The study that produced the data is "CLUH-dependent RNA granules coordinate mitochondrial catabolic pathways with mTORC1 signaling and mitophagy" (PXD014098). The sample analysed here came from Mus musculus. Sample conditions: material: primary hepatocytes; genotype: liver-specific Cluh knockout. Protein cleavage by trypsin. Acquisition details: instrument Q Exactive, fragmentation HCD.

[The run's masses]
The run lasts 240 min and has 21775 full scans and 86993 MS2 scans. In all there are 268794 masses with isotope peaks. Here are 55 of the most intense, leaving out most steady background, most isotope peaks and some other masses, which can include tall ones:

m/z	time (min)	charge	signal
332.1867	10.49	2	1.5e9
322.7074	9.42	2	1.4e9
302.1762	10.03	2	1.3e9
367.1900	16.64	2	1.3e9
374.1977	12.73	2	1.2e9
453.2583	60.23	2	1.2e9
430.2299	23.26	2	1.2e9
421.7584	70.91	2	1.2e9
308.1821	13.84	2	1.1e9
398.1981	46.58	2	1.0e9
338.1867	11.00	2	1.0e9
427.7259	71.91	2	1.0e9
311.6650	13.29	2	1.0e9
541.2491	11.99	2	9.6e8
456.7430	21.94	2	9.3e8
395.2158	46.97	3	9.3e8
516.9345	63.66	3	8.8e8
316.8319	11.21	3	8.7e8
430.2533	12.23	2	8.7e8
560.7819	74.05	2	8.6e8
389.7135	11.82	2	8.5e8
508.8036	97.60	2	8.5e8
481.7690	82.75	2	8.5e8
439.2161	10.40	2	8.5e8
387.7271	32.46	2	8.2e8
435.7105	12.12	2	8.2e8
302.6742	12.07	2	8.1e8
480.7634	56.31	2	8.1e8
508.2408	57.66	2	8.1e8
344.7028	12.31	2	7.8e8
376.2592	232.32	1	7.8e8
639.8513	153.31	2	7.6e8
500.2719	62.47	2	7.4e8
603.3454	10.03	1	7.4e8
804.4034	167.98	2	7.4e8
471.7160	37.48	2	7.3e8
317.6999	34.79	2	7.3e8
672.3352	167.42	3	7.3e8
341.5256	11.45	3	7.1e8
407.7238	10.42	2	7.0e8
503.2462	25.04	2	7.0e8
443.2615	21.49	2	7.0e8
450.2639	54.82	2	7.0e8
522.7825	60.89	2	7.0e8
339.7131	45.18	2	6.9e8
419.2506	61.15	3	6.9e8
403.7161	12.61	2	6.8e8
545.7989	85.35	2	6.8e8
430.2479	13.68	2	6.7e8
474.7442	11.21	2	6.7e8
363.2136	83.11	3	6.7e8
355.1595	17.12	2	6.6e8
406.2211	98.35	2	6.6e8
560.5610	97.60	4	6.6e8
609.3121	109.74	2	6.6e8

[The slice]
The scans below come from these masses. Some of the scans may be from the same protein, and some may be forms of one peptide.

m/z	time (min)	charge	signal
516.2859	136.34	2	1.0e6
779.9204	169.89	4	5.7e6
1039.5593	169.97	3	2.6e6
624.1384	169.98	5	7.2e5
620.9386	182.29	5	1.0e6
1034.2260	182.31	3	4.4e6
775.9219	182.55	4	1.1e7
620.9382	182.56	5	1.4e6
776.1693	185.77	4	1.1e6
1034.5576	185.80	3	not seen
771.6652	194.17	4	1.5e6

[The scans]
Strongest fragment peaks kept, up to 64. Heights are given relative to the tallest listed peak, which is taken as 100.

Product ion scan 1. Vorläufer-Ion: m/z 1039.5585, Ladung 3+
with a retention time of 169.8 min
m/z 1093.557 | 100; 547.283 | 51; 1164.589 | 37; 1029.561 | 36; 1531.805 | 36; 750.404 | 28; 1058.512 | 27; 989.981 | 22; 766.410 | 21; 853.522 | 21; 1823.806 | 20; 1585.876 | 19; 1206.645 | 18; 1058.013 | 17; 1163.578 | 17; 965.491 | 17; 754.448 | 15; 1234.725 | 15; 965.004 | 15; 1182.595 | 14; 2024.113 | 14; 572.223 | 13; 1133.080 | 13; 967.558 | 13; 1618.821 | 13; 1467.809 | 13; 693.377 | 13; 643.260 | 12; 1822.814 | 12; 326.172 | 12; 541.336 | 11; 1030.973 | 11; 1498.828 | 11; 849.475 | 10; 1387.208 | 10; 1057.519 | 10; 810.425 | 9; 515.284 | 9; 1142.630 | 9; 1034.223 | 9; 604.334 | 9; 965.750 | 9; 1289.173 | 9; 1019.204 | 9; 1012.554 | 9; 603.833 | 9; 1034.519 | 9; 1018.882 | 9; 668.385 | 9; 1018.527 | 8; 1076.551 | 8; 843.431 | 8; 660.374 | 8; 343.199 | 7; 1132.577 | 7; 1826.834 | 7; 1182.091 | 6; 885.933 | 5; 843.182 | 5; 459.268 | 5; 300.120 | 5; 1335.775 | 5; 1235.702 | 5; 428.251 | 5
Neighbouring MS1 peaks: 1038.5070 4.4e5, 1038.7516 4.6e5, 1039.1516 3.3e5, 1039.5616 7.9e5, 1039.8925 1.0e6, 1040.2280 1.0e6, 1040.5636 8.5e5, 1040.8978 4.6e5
Fragment annotation: {"y4": 459.268, "y6": 693.377, "y7": 750.404, "y8": 849.475, "y10": 1093.557, "y10++": 547.283, "y11": 1206.645, "y11++": 603.833, "y12++": 660.374, "y14": 1531.805, "y14++": 766.410, "y15": 1618.821, "y21++": 1132.577, "b4": 428.251, "b5": 541.336, "b7": 754.448, "b8": 853.522, "b9": 967.558, "b12": 1234.725, "b13": 1335.775, "b13++": 668.385, "b14": 1498.828, "b15": 1585.876, "b19": 2024.113, "b19++": 1012.554, "y10-CH4SO": 1029.561, "y10-NH3": 1076.551, "y10-CH4SO++": 515.284, "y14-CH4SO": 1467.809, "SPD internal": 300.120, "PDI internal": 326.172, "y11++ isotope": 604.334, "y21++ isotope": 1133.080}
Putative peptide: KADIINVVNGPITYSPDILPM(+15.99)VGPHQGVR
Est. probability: 0.99
Alternative assignments: none
From: Dimethylglycine dehydrogenase, mitochondrial (Dmgdh, Q9DBT9)

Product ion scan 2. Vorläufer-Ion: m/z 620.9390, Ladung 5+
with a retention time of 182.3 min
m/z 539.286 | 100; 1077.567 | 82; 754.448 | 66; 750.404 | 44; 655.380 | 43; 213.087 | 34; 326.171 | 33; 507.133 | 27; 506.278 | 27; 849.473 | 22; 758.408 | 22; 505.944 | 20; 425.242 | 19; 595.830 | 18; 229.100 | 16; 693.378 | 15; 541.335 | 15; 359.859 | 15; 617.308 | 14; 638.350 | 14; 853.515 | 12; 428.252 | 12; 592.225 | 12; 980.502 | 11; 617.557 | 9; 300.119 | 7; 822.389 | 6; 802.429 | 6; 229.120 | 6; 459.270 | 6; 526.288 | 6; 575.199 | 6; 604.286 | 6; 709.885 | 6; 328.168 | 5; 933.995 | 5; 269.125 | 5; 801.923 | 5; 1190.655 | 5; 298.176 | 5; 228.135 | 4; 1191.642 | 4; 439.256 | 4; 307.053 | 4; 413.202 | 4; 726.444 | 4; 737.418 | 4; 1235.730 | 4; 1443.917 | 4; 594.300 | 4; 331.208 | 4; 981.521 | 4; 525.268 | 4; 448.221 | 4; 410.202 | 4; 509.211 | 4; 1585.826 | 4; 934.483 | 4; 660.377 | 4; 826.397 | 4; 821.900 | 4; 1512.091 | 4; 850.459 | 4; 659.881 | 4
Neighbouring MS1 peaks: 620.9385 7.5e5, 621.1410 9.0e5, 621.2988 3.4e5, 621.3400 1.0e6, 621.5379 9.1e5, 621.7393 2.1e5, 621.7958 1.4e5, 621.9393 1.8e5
Relative to scan 1, this peptide measures about 16.00 Da lighter. The peaks in common include that scan's b4, b5, b7, b8, y4, y6, y7 and y8. Shifted by that mass, divided by the ion's charge: that scan's y10 to 1077.567, y10++ to 539.286, y11 to 1190.655, y11++ to 595.830, y14++ to 758.408.
Fragment annotation: {"y3": 331.208, "y4": 459.270, "y6": 693.378, "y7": 750.404, "y8": 849.473, "y8++": 425.242, "y9": 980.502, "y10": 1077.567, "y10++": 539.286, "y10+++": 359.859, "y11": 1190.655, "y11++": 595.830, "y13++": 709.885, "y14++": 758.408, "y14+++": 505.944, "y15++": 801.923, "y17++": 933.995, "b4": 428.252, "b5": 541.335, "b6": 655.380, "b7": 754.448, "b8": 853.515, "y15-NH3": 1585.826, "y18-H2O++": 981.521, "b6-NH3": 638.350, "b7-NH3": 737.418, "b13-NH3++": 659.881, "PD internal": 213.087, "IN internal": 228.135, "PM internal": 229.100, "DI internal": 229.120, "NGP internal": 269.125, "SPD internal": 300.119, "PDI internal": 326.171, "PMV internal": 328.168, "SPDI internal": 413.202, "PDIL internal": 439.256, "y14+++ isotope": 506.278, "b13-NH3++ isotope": 660.377, "y15++ isotope": 802.429}
Putative peptide: KADIINVVNGPITYSPDILPMVGPHQGVR
Est. probability: 0.99
Alternative assignments: none
From: Dimethylglycine dehydrogenase, mitochondrial (Dmgdh, Q9DBT9)

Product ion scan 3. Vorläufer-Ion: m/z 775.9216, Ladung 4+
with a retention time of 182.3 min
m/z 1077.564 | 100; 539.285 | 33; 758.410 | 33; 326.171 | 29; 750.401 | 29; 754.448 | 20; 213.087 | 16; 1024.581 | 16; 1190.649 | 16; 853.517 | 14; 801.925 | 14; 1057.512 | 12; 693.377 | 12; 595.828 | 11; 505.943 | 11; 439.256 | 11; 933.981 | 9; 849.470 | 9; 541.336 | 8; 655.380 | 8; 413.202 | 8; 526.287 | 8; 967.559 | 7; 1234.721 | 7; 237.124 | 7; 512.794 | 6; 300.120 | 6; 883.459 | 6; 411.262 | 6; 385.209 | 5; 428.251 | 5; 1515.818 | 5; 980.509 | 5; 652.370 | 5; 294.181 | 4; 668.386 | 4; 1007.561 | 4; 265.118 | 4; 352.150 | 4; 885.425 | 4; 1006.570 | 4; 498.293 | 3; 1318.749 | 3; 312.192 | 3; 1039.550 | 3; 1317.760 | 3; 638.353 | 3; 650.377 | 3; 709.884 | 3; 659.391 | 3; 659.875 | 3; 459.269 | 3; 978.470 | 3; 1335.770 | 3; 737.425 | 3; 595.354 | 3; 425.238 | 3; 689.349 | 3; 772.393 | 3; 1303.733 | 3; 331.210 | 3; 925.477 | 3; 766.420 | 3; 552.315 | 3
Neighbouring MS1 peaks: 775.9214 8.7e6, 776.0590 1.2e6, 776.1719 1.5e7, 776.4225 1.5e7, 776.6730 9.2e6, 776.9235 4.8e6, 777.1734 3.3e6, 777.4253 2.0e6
Same neutral mass as scan 2, in a different charge state and at about the same time. Shared peaks include scan 2's y10++, y11, y11++, y13++, y14++, y14+++, y15++ and y17++.
Fragment annotation: {"y3": 331.210, "y4": 459.269, "y6": 693.377, "y7": 750.401, "y8": 849.470, "y8++": 425.238, "y9": 980.509, "y10": 1077.564, "y10++": 539.285, "y11": 1190.649, "y11++": 595.828, "y12": 1303.733, "y12++": 652.370, "y13++": 709.884, "y14": 1515.818, "y14++": 758.410, "y14+++": 505.943, "y15++": 801.925, "y16++": 883.459, "y17++": 933.981, "b4": 428.251, "b5": 541.336, "b6": 655.380, "b7": 754.448, "b8": 853.517, "b9": 967.559, "b10": 1024.581, "b10++": 512.794, "b12": 1234.721, "b13": 1335.770, "b13++": 668.386, "y17-NH3++": 925.477, "b6-NH3": 638.353, "b7-NH3": 737.425, "b10-H2O": 1006.570, "b10-NH3": 1007.561, "b11-H2O++": 552.315, "b13-H2O": 1317.760, "b13-NH3": 1318.749, "b13-NH3++": 659.875, "PD internal": 213.087, "TY-CO internal": 237.124, "TY internal": 265.118, "PIT-H2O internal": 294.181, "SPD internal": 300.120, "PIT internal": 312.192, "PDI internal": 326.171, "TYS internal": 352.150, "SPDI internal": 413.202, "PDIL internal": 439.256}
Putative peptide: KADIINVVNGPITYSPDILPMVGPHQGVR
Est. probability: 0.99
Alternative assignments: none
From: Dimethylglycine dehydrogenase, mitochondrial (Dmgdh, Q9DBT9)

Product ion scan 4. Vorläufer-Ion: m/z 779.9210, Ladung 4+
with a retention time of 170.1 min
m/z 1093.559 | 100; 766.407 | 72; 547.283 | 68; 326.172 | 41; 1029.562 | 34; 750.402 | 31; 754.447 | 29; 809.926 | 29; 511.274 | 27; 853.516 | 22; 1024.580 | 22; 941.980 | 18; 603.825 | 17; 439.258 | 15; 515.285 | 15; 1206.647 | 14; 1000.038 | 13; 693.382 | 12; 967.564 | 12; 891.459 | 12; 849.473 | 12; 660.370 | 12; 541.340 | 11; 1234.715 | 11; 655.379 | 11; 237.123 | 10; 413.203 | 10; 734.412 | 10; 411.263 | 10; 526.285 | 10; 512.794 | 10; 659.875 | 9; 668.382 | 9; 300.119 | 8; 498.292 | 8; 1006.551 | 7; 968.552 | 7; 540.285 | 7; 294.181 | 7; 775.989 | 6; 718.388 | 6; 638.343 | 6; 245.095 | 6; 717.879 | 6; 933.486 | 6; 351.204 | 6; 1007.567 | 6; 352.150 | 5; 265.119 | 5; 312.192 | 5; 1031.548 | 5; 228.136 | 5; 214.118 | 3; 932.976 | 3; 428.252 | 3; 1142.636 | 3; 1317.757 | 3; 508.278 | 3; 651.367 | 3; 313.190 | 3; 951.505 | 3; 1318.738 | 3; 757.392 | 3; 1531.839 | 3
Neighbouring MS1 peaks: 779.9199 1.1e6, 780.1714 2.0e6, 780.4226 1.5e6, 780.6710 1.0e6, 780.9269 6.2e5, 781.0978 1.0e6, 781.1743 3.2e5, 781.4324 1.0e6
The same neutral mass as scan 1, in a different charge state and at about the same time. The peaks in common include that scan's y7, y8, y10, y10++, y11, y11++, y12++ and y14++.
Fragment annotation: {"y6": 693.382, "y7": 750.402, "y8": 849.473, "y10": 1093.559, "y10++": 547.283, "y11": 1206.647, "y11++": 603.825, "y12++": 660.370, "y13++": 717.879, "y14++": 766.407, "y14+++": 511.274, "y15++": 809.926, "y15+++": 540.285, "y16++": 891.459, "y17++": 941.980, "b4": 428.252, "b5": 541.340, "b6": 655.379, "b7": 754.447, "b8": 853.516, "b9": 967.564, "b10": 1024.580, "b10++": 512.794, "b12": 1234.715, "b13++": 668.382, "y10-CH4SO": 1029.562, "y10-CH4SO++": 515.285, "y14-CH4SO++": 734.412, "y17-H2O++": 932.976, "b13-H2O": 1317.757, "b13-NH3": 1318.738, "b13-NH3++": 659.875, "NV internal": 214.118, "IN internal": 228.136, "TY-CO internal": 237.123, "PM(+15.99) internal": 245.095, "TY internal": 265.119, "PIT-H2O internal": 294.181, "SPD internal": 300.119, "PIT internal": 312.192, "NVV internal": 313.190, "PDI internal": 326.172, "TYS internal": 352.150, "SPDI internal": 413.203, "PDIL internal": 439.258}
Putative peptide: KADIINVVNGPITYSPDILPM(+15.99)VGPHQGVR
Est. probability: 0.99
Alternative assignments: none
From: Dimethylglycine dehydrogenase, mitochondrial (Dmgdh, Q9DBT9)

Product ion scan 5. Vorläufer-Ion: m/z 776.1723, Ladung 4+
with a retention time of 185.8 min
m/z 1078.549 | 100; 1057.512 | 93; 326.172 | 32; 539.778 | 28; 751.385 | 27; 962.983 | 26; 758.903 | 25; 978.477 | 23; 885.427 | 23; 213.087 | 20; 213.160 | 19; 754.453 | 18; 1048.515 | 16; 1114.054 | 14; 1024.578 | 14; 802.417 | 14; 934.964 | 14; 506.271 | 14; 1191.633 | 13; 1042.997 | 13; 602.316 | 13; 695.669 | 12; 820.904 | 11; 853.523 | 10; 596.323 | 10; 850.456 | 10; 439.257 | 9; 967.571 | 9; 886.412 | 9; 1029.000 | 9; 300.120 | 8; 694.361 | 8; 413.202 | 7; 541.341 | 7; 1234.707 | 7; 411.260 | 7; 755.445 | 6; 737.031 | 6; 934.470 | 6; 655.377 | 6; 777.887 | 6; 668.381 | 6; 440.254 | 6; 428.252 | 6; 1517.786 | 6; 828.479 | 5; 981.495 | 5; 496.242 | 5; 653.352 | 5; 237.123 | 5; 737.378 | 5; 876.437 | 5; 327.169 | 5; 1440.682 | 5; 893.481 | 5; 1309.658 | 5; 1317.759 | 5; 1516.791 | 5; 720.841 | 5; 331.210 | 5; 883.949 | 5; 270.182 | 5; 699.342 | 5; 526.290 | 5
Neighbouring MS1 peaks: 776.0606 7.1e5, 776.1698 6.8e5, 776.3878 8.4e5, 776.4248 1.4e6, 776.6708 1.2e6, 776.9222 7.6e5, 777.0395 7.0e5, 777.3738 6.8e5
Compared with scan 2, this peptide measures about 1.00 Da heavier. Shared peaks include that scan's b4, b5, b6, b7, b8 and y3. Moved by the same mass, divided by the ion's charge: that scan's y8 to 850.456, y9 to 981.495, y10 to 1078.549, y10++ to 539.778, y11 to 1191.633.
Fragment annotation: {"y3": 331.210, "y6": 694.361, "y7": 751.385, "y8": 850.456, "y9": 981.495, "y10": 1078.549, "y10++": 539.778, "y11": 1191.633, "y11++": 596.323, "y14": 1516.791, "y14++": 758.903, "y14+++": 506.271, "y15++": 802.417, "y16++": 883.949, "y17++": 934.470, "b4": 428.252, "b5": 541.341, "b6": 655.377, "b7": 754.453, "b8": 853.523, "b9": 967.571, "b10": 1024.578, "b12": 1234.707, "b13++": 668.381, "b13-H2O": 1317.759, "PD internal": 213.087, "SPD internal": 300.120, "PDI internal": 326.172, "SPDI internal": 413.202, "PDIL internal": 439.257, "y17++ isotope": 934.964, "y14 isotope": 1517.786}
Putative peptide: KADIINVVNGPITYSPDILPMVGPHQ(+0.98)GVR
Est. probability: 0.85
Alternative assignments: something else (0.15)
From: Dimethylglycine dehydrogenase, mitochondrial (Dmgdh, Q9DBT9)

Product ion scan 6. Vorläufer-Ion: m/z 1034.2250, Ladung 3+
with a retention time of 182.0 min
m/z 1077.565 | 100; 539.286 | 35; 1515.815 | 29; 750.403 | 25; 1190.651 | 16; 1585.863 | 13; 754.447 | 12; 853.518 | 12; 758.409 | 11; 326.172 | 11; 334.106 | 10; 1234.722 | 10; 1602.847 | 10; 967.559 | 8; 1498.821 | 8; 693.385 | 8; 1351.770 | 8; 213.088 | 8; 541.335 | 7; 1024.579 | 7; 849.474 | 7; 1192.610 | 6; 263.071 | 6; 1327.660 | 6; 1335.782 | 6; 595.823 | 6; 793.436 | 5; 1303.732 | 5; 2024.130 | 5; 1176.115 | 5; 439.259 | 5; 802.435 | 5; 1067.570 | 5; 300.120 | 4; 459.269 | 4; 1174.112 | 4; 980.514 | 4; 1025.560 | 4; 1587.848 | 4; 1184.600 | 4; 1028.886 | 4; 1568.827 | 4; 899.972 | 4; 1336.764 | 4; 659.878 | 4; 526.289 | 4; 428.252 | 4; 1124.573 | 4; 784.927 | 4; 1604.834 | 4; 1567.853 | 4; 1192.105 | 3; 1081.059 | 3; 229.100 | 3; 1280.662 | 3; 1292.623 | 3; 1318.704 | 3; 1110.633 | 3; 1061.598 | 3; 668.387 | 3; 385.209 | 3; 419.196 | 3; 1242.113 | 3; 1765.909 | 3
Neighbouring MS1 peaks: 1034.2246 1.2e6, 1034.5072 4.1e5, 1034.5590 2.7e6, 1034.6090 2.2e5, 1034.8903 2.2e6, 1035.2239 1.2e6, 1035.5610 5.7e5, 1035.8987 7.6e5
The same neutral mass as scan 3, in a different charge state and at about the same time. Recurring here: that scan's y9, y10, y10++, y11, y11++, y12, y14 and y14++.
Fragment annotation: {"y4": 459.269, "y6": 693.385, "y7": 750.403, "y8": 849.474, "y9": 980.514, "y10": 1077.565, "y10++": 539.286, "y11": 1190.651, "y11++": 595.823, "y12": 1303.732, "y14": 1515.815, "y14++": 758.409, "y15": 1602.847, "y16": 1765.909, "y20++": 1067.570, "y21++": 1124.573, "y22++": 1174.112, "y24++": 1280.662, "b4": 428.252, "b5": 541.335, "b7": 754.447, "b8": 853.518, "b9": 967.559, "b10": 1024.579, "b12": 1234.722, "b13++": 668.387, "b14": 1498.821, "b15": 1585.863, "b15++": 793.436, "b19": 2024.130, "b13-NH3++": 659.878, "b15-H2O": 1567.853, "b15-NH3": 1568.827, "b15-NH3++": 784.927, "PD internal": 213.088, "PM internal": 229.100, "SPD internal": 300.120, "PDI internal": 326.172, "PDIL internal": 439.259}
Putative peptide: KADIINVVNGPITYSPDILPMVGPHQGVR
Est. probability: 0.99
Alternative assignments: none
From: Dimethylglycine dehydrogenase, mitochondrial (Dmgdh, Q9DBT9)

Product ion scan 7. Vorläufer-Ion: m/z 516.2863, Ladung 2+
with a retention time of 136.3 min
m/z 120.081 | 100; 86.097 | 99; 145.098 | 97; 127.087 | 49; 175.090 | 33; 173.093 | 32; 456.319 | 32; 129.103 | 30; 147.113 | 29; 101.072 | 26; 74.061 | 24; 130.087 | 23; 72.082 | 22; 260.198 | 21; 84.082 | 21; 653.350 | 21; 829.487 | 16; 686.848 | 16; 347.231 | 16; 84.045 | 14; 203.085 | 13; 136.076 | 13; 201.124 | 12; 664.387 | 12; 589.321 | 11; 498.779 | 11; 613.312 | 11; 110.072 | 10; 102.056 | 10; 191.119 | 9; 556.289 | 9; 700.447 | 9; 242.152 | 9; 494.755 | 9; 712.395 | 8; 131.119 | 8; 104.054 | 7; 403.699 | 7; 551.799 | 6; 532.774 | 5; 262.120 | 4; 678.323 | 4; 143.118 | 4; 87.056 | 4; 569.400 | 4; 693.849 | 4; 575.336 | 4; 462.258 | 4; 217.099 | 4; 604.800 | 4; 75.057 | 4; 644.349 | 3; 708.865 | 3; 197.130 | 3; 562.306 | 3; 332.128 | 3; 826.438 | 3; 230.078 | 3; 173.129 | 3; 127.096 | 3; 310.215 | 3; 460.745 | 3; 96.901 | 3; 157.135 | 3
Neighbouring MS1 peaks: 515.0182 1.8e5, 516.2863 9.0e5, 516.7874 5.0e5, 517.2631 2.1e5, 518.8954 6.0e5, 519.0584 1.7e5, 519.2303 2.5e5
Fragment annotation: {"y1": 147.113, "y2": 260.198, "y4": 456.319, "y5": 569.400, "y6": 700.447, "y7": 829.487, "b2": 203.085, "b3": 332.128, "y1-H2O": 129.103, "y1-NH3": 130.087, "a2": 175.090, "IPV internal": 310.215, "immonium V": 72.082, "immonium E-H2O": 84.045, "immonium K-NH3": 84.082, "immonium L/I": 86.097, "immonium E": 102.056, "immonium M": 104.054}
Putative peptide: AMEMIPVLK
Est. probability: 0.99
Alternative assignments: none
From: Dimethylglycine dehydrogenase, mitochondrial (Dmgdh, Q9DBT9)

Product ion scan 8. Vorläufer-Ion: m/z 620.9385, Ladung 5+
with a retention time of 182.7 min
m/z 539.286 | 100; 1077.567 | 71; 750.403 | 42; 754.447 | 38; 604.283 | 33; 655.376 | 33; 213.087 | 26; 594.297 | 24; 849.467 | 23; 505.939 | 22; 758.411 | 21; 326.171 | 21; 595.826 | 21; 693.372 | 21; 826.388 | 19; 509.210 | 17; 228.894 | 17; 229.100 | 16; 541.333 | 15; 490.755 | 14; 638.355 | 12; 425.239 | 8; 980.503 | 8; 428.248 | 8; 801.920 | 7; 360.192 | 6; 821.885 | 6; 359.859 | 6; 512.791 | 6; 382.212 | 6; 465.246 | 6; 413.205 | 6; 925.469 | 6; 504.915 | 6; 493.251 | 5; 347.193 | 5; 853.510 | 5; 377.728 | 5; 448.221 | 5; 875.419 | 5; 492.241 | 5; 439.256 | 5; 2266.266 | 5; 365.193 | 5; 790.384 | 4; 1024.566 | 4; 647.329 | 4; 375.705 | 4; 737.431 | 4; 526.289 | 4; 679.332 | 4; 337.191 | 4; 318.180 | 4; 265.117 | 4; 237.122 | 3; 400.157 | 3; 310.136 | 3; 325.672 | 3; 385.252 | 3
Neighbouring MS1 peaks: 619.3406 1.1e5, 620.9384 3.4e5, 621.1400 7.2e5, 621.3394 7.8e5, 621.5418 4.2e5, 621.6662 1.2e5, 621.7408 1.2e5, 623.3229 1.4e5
Same neutral mass as scan 3, at another charge and at about the same time. Recurring here: that scan's y8++, y9, y10, y10++, y11++, y14++, y14+++ and y15++.
Fragment annotation: {"y6": 693.372, "y6++": 347.193, "y7": 750.403, "y7++": 375.705, "y8": 849.467, "y8++": 425.239, "y9": 980.503, "y9++": 490.755, "y10": 1077.567, "y10++": 539.286, "y10+++": 359.859, "y11++": 595.826, "y14++": 758.411, "y14+++": 505.939, "y15++": 801.920, "b4": 428.248, "b5": 541.333, "b6": 655.376, "b7": 754.447, "b7++": 377.728, "b8": 853.510, "b10": 1024.566, "b10++": 512.791, "y17-NH3++": 925.469, "b6-NH3": 638.355, "b7-NH3": 737.431, "PD internal": 213.087, "PM internal": 229.100, "TY-CO internal": 237.122, "TY internal": 265.117, "PDI internal": 326.171, "SPDI internal": 413.205, "PDIL internal": 439.256, "y10+++ isotope": 360.192}
Putative peptide: KADIINVVNGPITYSPDILPMVGPHQGVR
Est. probability: 0.99
Alternative assignments: none
From: Dimethylglycine dehydrogenase, mitochondrial (Dmgdh, Q9DBT9)

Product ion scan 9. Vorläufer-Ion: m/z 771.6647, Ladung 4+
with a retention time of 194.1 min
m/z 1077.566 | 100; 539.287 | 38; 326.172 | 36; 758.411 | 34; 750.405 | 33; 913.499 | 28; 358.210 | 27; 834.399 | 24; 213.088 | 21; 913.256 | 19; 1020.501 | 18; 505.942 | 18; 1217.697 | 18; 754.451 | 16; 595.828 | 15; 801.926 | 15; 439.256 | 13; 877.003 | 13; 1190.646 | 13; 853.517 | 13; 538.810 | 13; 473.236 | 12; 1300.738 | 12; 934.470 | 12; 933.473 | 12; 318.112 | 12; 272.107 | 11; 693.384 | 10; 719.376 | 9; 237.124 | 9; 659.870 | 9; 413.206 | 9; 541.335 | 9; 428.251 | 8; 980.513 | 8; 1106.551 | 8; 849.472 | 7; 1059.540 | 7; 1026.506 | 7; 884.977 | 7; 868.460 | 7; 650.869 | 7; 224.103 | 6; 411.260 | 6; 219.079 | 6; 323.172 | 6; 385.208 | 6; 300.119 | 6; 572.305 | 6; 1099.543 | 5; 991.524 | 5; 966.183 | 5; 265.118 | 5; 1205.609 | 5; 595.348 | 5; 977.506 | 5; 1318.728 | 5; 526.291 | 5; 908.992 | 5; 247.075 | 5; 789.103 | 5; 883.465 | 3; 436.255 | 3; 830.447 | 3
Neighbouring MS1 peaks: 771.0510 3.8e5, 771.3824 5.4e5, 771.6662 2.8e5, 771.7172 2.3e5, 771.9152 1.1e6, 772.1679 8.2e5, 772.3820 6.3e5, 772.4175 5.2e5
Against scan 6, the neutral mass is about 17.02 Da lighter. Recurring here: scan 6's y7, y8, y9, y10, y10++, y11, y11++ and y14++. Moved by the same mass, divided by the ion's charge: scan 6's b12 to 1217.697, b13++ to 659.870.
Fragment annotation: {"y6": 693.384, "y7": 750.405, "y8": 849.472, "y9": 980.513, "y10": 1077.566, "y10++": 539.287, "y11": 1190.646, "y11++": 595.828, "y14++": 758.411, "y14+++": 505.942, "y15++": 801.926, "y16++": 883.465, "b4": 428.251, "b5": 541.335, "b7": 754.451, "b8": 853.517, "b12": 1217.697, "b13": 1318.728, "b13++": 659.870, "b13-H2O": 1300.738, "b13-H2O++": 650.869, "PD internal": 213.088, "TY-CO internal": 237.124, "TY internal": 265.118, "SPD internal": 300.119, "PDI internal": 326.172, "SPDI internal": 413.206, "PDIL internal": 439.256}
Putative peptide: KADIINVVN(-17.03)GPITYSPDILPMVGPHQGVR
Est. probability: 0.70
Alternative assignments: something else (0.30)
From: Dimethylglycine dehydrogenase, mitochondrial (Dmgdh, Q9DBT9), if the peptide is right

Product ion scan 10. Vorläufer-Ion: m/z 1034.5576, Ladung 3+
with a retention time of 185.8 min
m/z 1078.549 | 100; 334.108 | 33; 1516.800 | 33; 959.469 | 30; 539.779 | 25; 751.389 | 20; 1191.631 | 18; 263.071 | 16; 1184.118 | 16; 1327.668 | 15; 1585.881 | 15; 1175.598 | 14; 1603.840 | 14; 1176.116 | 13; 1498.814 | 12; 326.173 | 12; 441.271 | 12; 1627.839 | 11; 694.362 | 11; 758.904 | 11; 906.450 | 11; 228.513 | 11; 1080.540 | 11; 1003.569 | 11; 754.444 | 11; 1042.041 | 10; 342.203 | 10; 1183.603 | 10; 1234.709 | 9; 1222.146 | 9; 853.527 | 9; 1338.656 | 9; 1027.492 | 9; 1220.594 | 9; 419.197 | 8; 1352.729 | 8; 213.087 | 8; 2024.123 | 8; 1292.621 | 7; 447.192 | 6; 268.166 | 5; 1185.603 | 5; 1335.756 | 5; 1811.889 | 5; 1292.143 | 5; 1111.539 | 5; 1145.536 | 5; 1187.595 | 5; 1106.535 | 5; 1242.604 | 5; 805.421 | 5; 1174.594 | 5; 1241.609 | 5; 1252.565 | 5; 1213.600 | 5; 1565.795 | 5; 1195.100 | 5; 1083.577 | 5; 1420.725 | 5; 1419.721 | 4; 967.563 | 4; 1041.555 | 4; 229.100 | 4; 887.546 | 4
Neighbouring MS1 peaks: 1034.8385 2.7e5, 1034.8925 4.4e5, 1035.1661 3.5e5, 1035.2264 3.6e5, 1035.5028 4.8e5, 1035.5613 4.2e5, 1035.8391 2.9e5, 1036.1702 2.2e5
Fragment annotation: {"y6": 694.362, "y7": 751.389, "y10": 1078.549, "y10++": 539.779, "y11": 1191.631, "y13": 1419.721, "y14": 1516.800, "y14++": 758.904, "y15": 1603.840, "y22++": 1174.594, "b7": 754.444, "b8": 853.527, "b9": 967.563, "b12": 1234.709, "b13": 1335.756, "b14": 1498.814, "b15": 1585.881, "b19": 2024.123, "b22++": 1176.116, "b19-H2O++": 1003.569, "PD internal": 213.087, "PM internal": 229.100, "GPI internal": 268.166, "PDI internal": 326.173, "DII internal": 342.203, "y13 isotope": 1420.725}
Putative peptide: KADIINVVNGPITYSPDILPMVGPHQ(+0.98)GVR
Est. probability: 0.40
Alternative assignments: something else (0.60)
From: Dimethylglycine dehydrogenase, mitochondrial (Dmgdh, Q9DBT9), if the peptide is right

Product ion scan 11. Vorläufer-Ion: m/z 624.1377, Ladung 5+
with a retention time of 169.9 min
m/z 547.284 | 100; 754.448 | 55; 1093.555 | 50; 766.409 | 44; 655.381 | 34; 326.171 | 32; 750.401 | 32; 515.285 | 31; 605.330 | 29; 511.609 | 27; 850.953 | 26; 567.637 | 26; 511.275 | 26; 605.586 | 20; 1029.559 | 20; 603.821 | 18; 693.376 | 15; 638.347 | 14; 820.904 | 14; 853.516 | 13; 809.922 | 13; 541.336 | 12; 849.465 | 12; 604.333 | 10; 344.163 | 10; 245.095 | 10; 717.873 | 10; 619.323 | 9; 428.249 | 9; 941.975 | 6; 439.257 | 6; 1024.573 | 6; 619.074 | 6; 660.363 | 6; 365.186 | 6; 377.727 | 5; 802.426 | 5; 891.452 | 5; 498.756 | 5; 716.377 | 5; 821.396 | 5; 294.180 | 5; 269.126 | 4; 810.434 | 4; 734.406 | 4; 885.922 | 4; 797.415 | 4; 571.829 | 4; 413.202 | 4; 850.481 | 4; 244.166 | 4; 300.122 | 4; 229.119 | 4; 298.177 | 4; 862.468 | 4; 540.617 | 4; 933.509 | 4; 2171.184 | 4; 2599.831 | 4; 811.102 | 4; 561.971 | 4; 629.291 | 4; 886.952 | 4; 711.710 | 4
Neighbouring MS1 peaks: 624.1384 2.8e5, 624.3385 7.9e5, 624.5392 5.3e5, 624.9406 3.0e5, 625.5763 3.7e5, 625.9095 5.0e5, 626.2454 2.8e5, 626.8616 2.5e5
The same neutral mass as scan 1, at another charge and at about the same time. The peaks in common include that scan's y6, y7, y8, y10, y10++, y11++, y12++ and y14++.
Fragment annotation: {"y6": 693.376, "y7": 750.401, "y8": 849.465, "y9++": 498.756, "y10": 1093.555, "y10++": 547.284, "y10+++": 365.186, "y11++": 603.821, "y12++": 660.363, "y13++": 717.873, "y14++": 766.409, "y14+++": 511.275, "y15++": 809.922, "y16++": 891.452, "y17++": 941.975, "b4": 428.249, "b5": 541.336, "b6": 655.381, "b7": 754.448, "b7++": 377.727, "b8": 853.516, "b10": 1024.573, "y10-CH4SO": 1029.559, "y10-CH4SO++": 515.285, "y14-CH4SO++": 734.406, "b6-NH3": 638.347, "DI internal": 229.119, "PM(+15.99) internal": 245.095, "NGP internal": 269.126, "PDI internal": 326.171, "PM(+15.99)V internal": 344.163, "SPDI internal": 413.202, "PDIL internal": 439.257, "y14+++ isotope": 511.609}
Putative peptide: KADIINVVNGPITYSPDILPM(+15.99)VGPHQGVR
Est. probability: 0.99
Alternative assignments: none
From: Dimethylglycine dehydrogenase, mitochondrial (Dmgdh, Q9DBT9)

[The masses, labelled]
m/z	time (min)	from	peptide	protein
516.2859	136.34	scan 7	AMEMIPVLK	Dmgdh
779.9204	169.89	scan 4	KADIINVVNGPITYSPDILPM(+15.99)VGPHQGVR	Dmgdh
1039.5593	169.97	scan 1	KADIINVVNGPITYSPDILPM(+15.99)VGPHQGVR	Dmgdh
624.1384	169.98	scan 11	KADIINVVNGPITYSPDILPM(+15.99)VGPHQGVR	Dmgdh
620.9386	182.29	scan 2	KADIINVVNGPITYSPDILPMVGPHQGVR	Dmgdh
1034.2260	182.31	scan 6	KADIINVVNGPITYSPDILPMVGPHQGVR	Dmgdh
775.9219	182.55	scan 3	KADIINVVNGPITYSPDILPMVGPHQGVR	Dmgdh
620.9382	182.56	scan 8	KADIINVVNGPITYSPDILPMVGPHQGVR	Dmgdh
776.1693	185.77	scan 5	KADIINVVNGPITYSPDILPMVGPHQ(+0.98)GVR	Dmgdh
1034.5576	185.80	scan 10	KADIINVVNGPITYSPDILPMVGPHQ(+0.98)GVR (only a guess)	Dmgdh, if the peptide is right
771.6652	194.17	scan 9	KADIINVVN(-17.03)GPITYSPDILPMVGPHQGVR (uncertain)	Dmgdh, if the peptide is right

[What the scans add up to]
- Scans 1, 2, 3, 4, 5, 6, 7, 8 and 11: 2 peptides of Dimethylglycine dehydrogenase, mitochondrial (Dmgdh, Q9DBT9). These scans cover residues 345-382 of its 869 residues. Scans 9 and 10 may belong here too.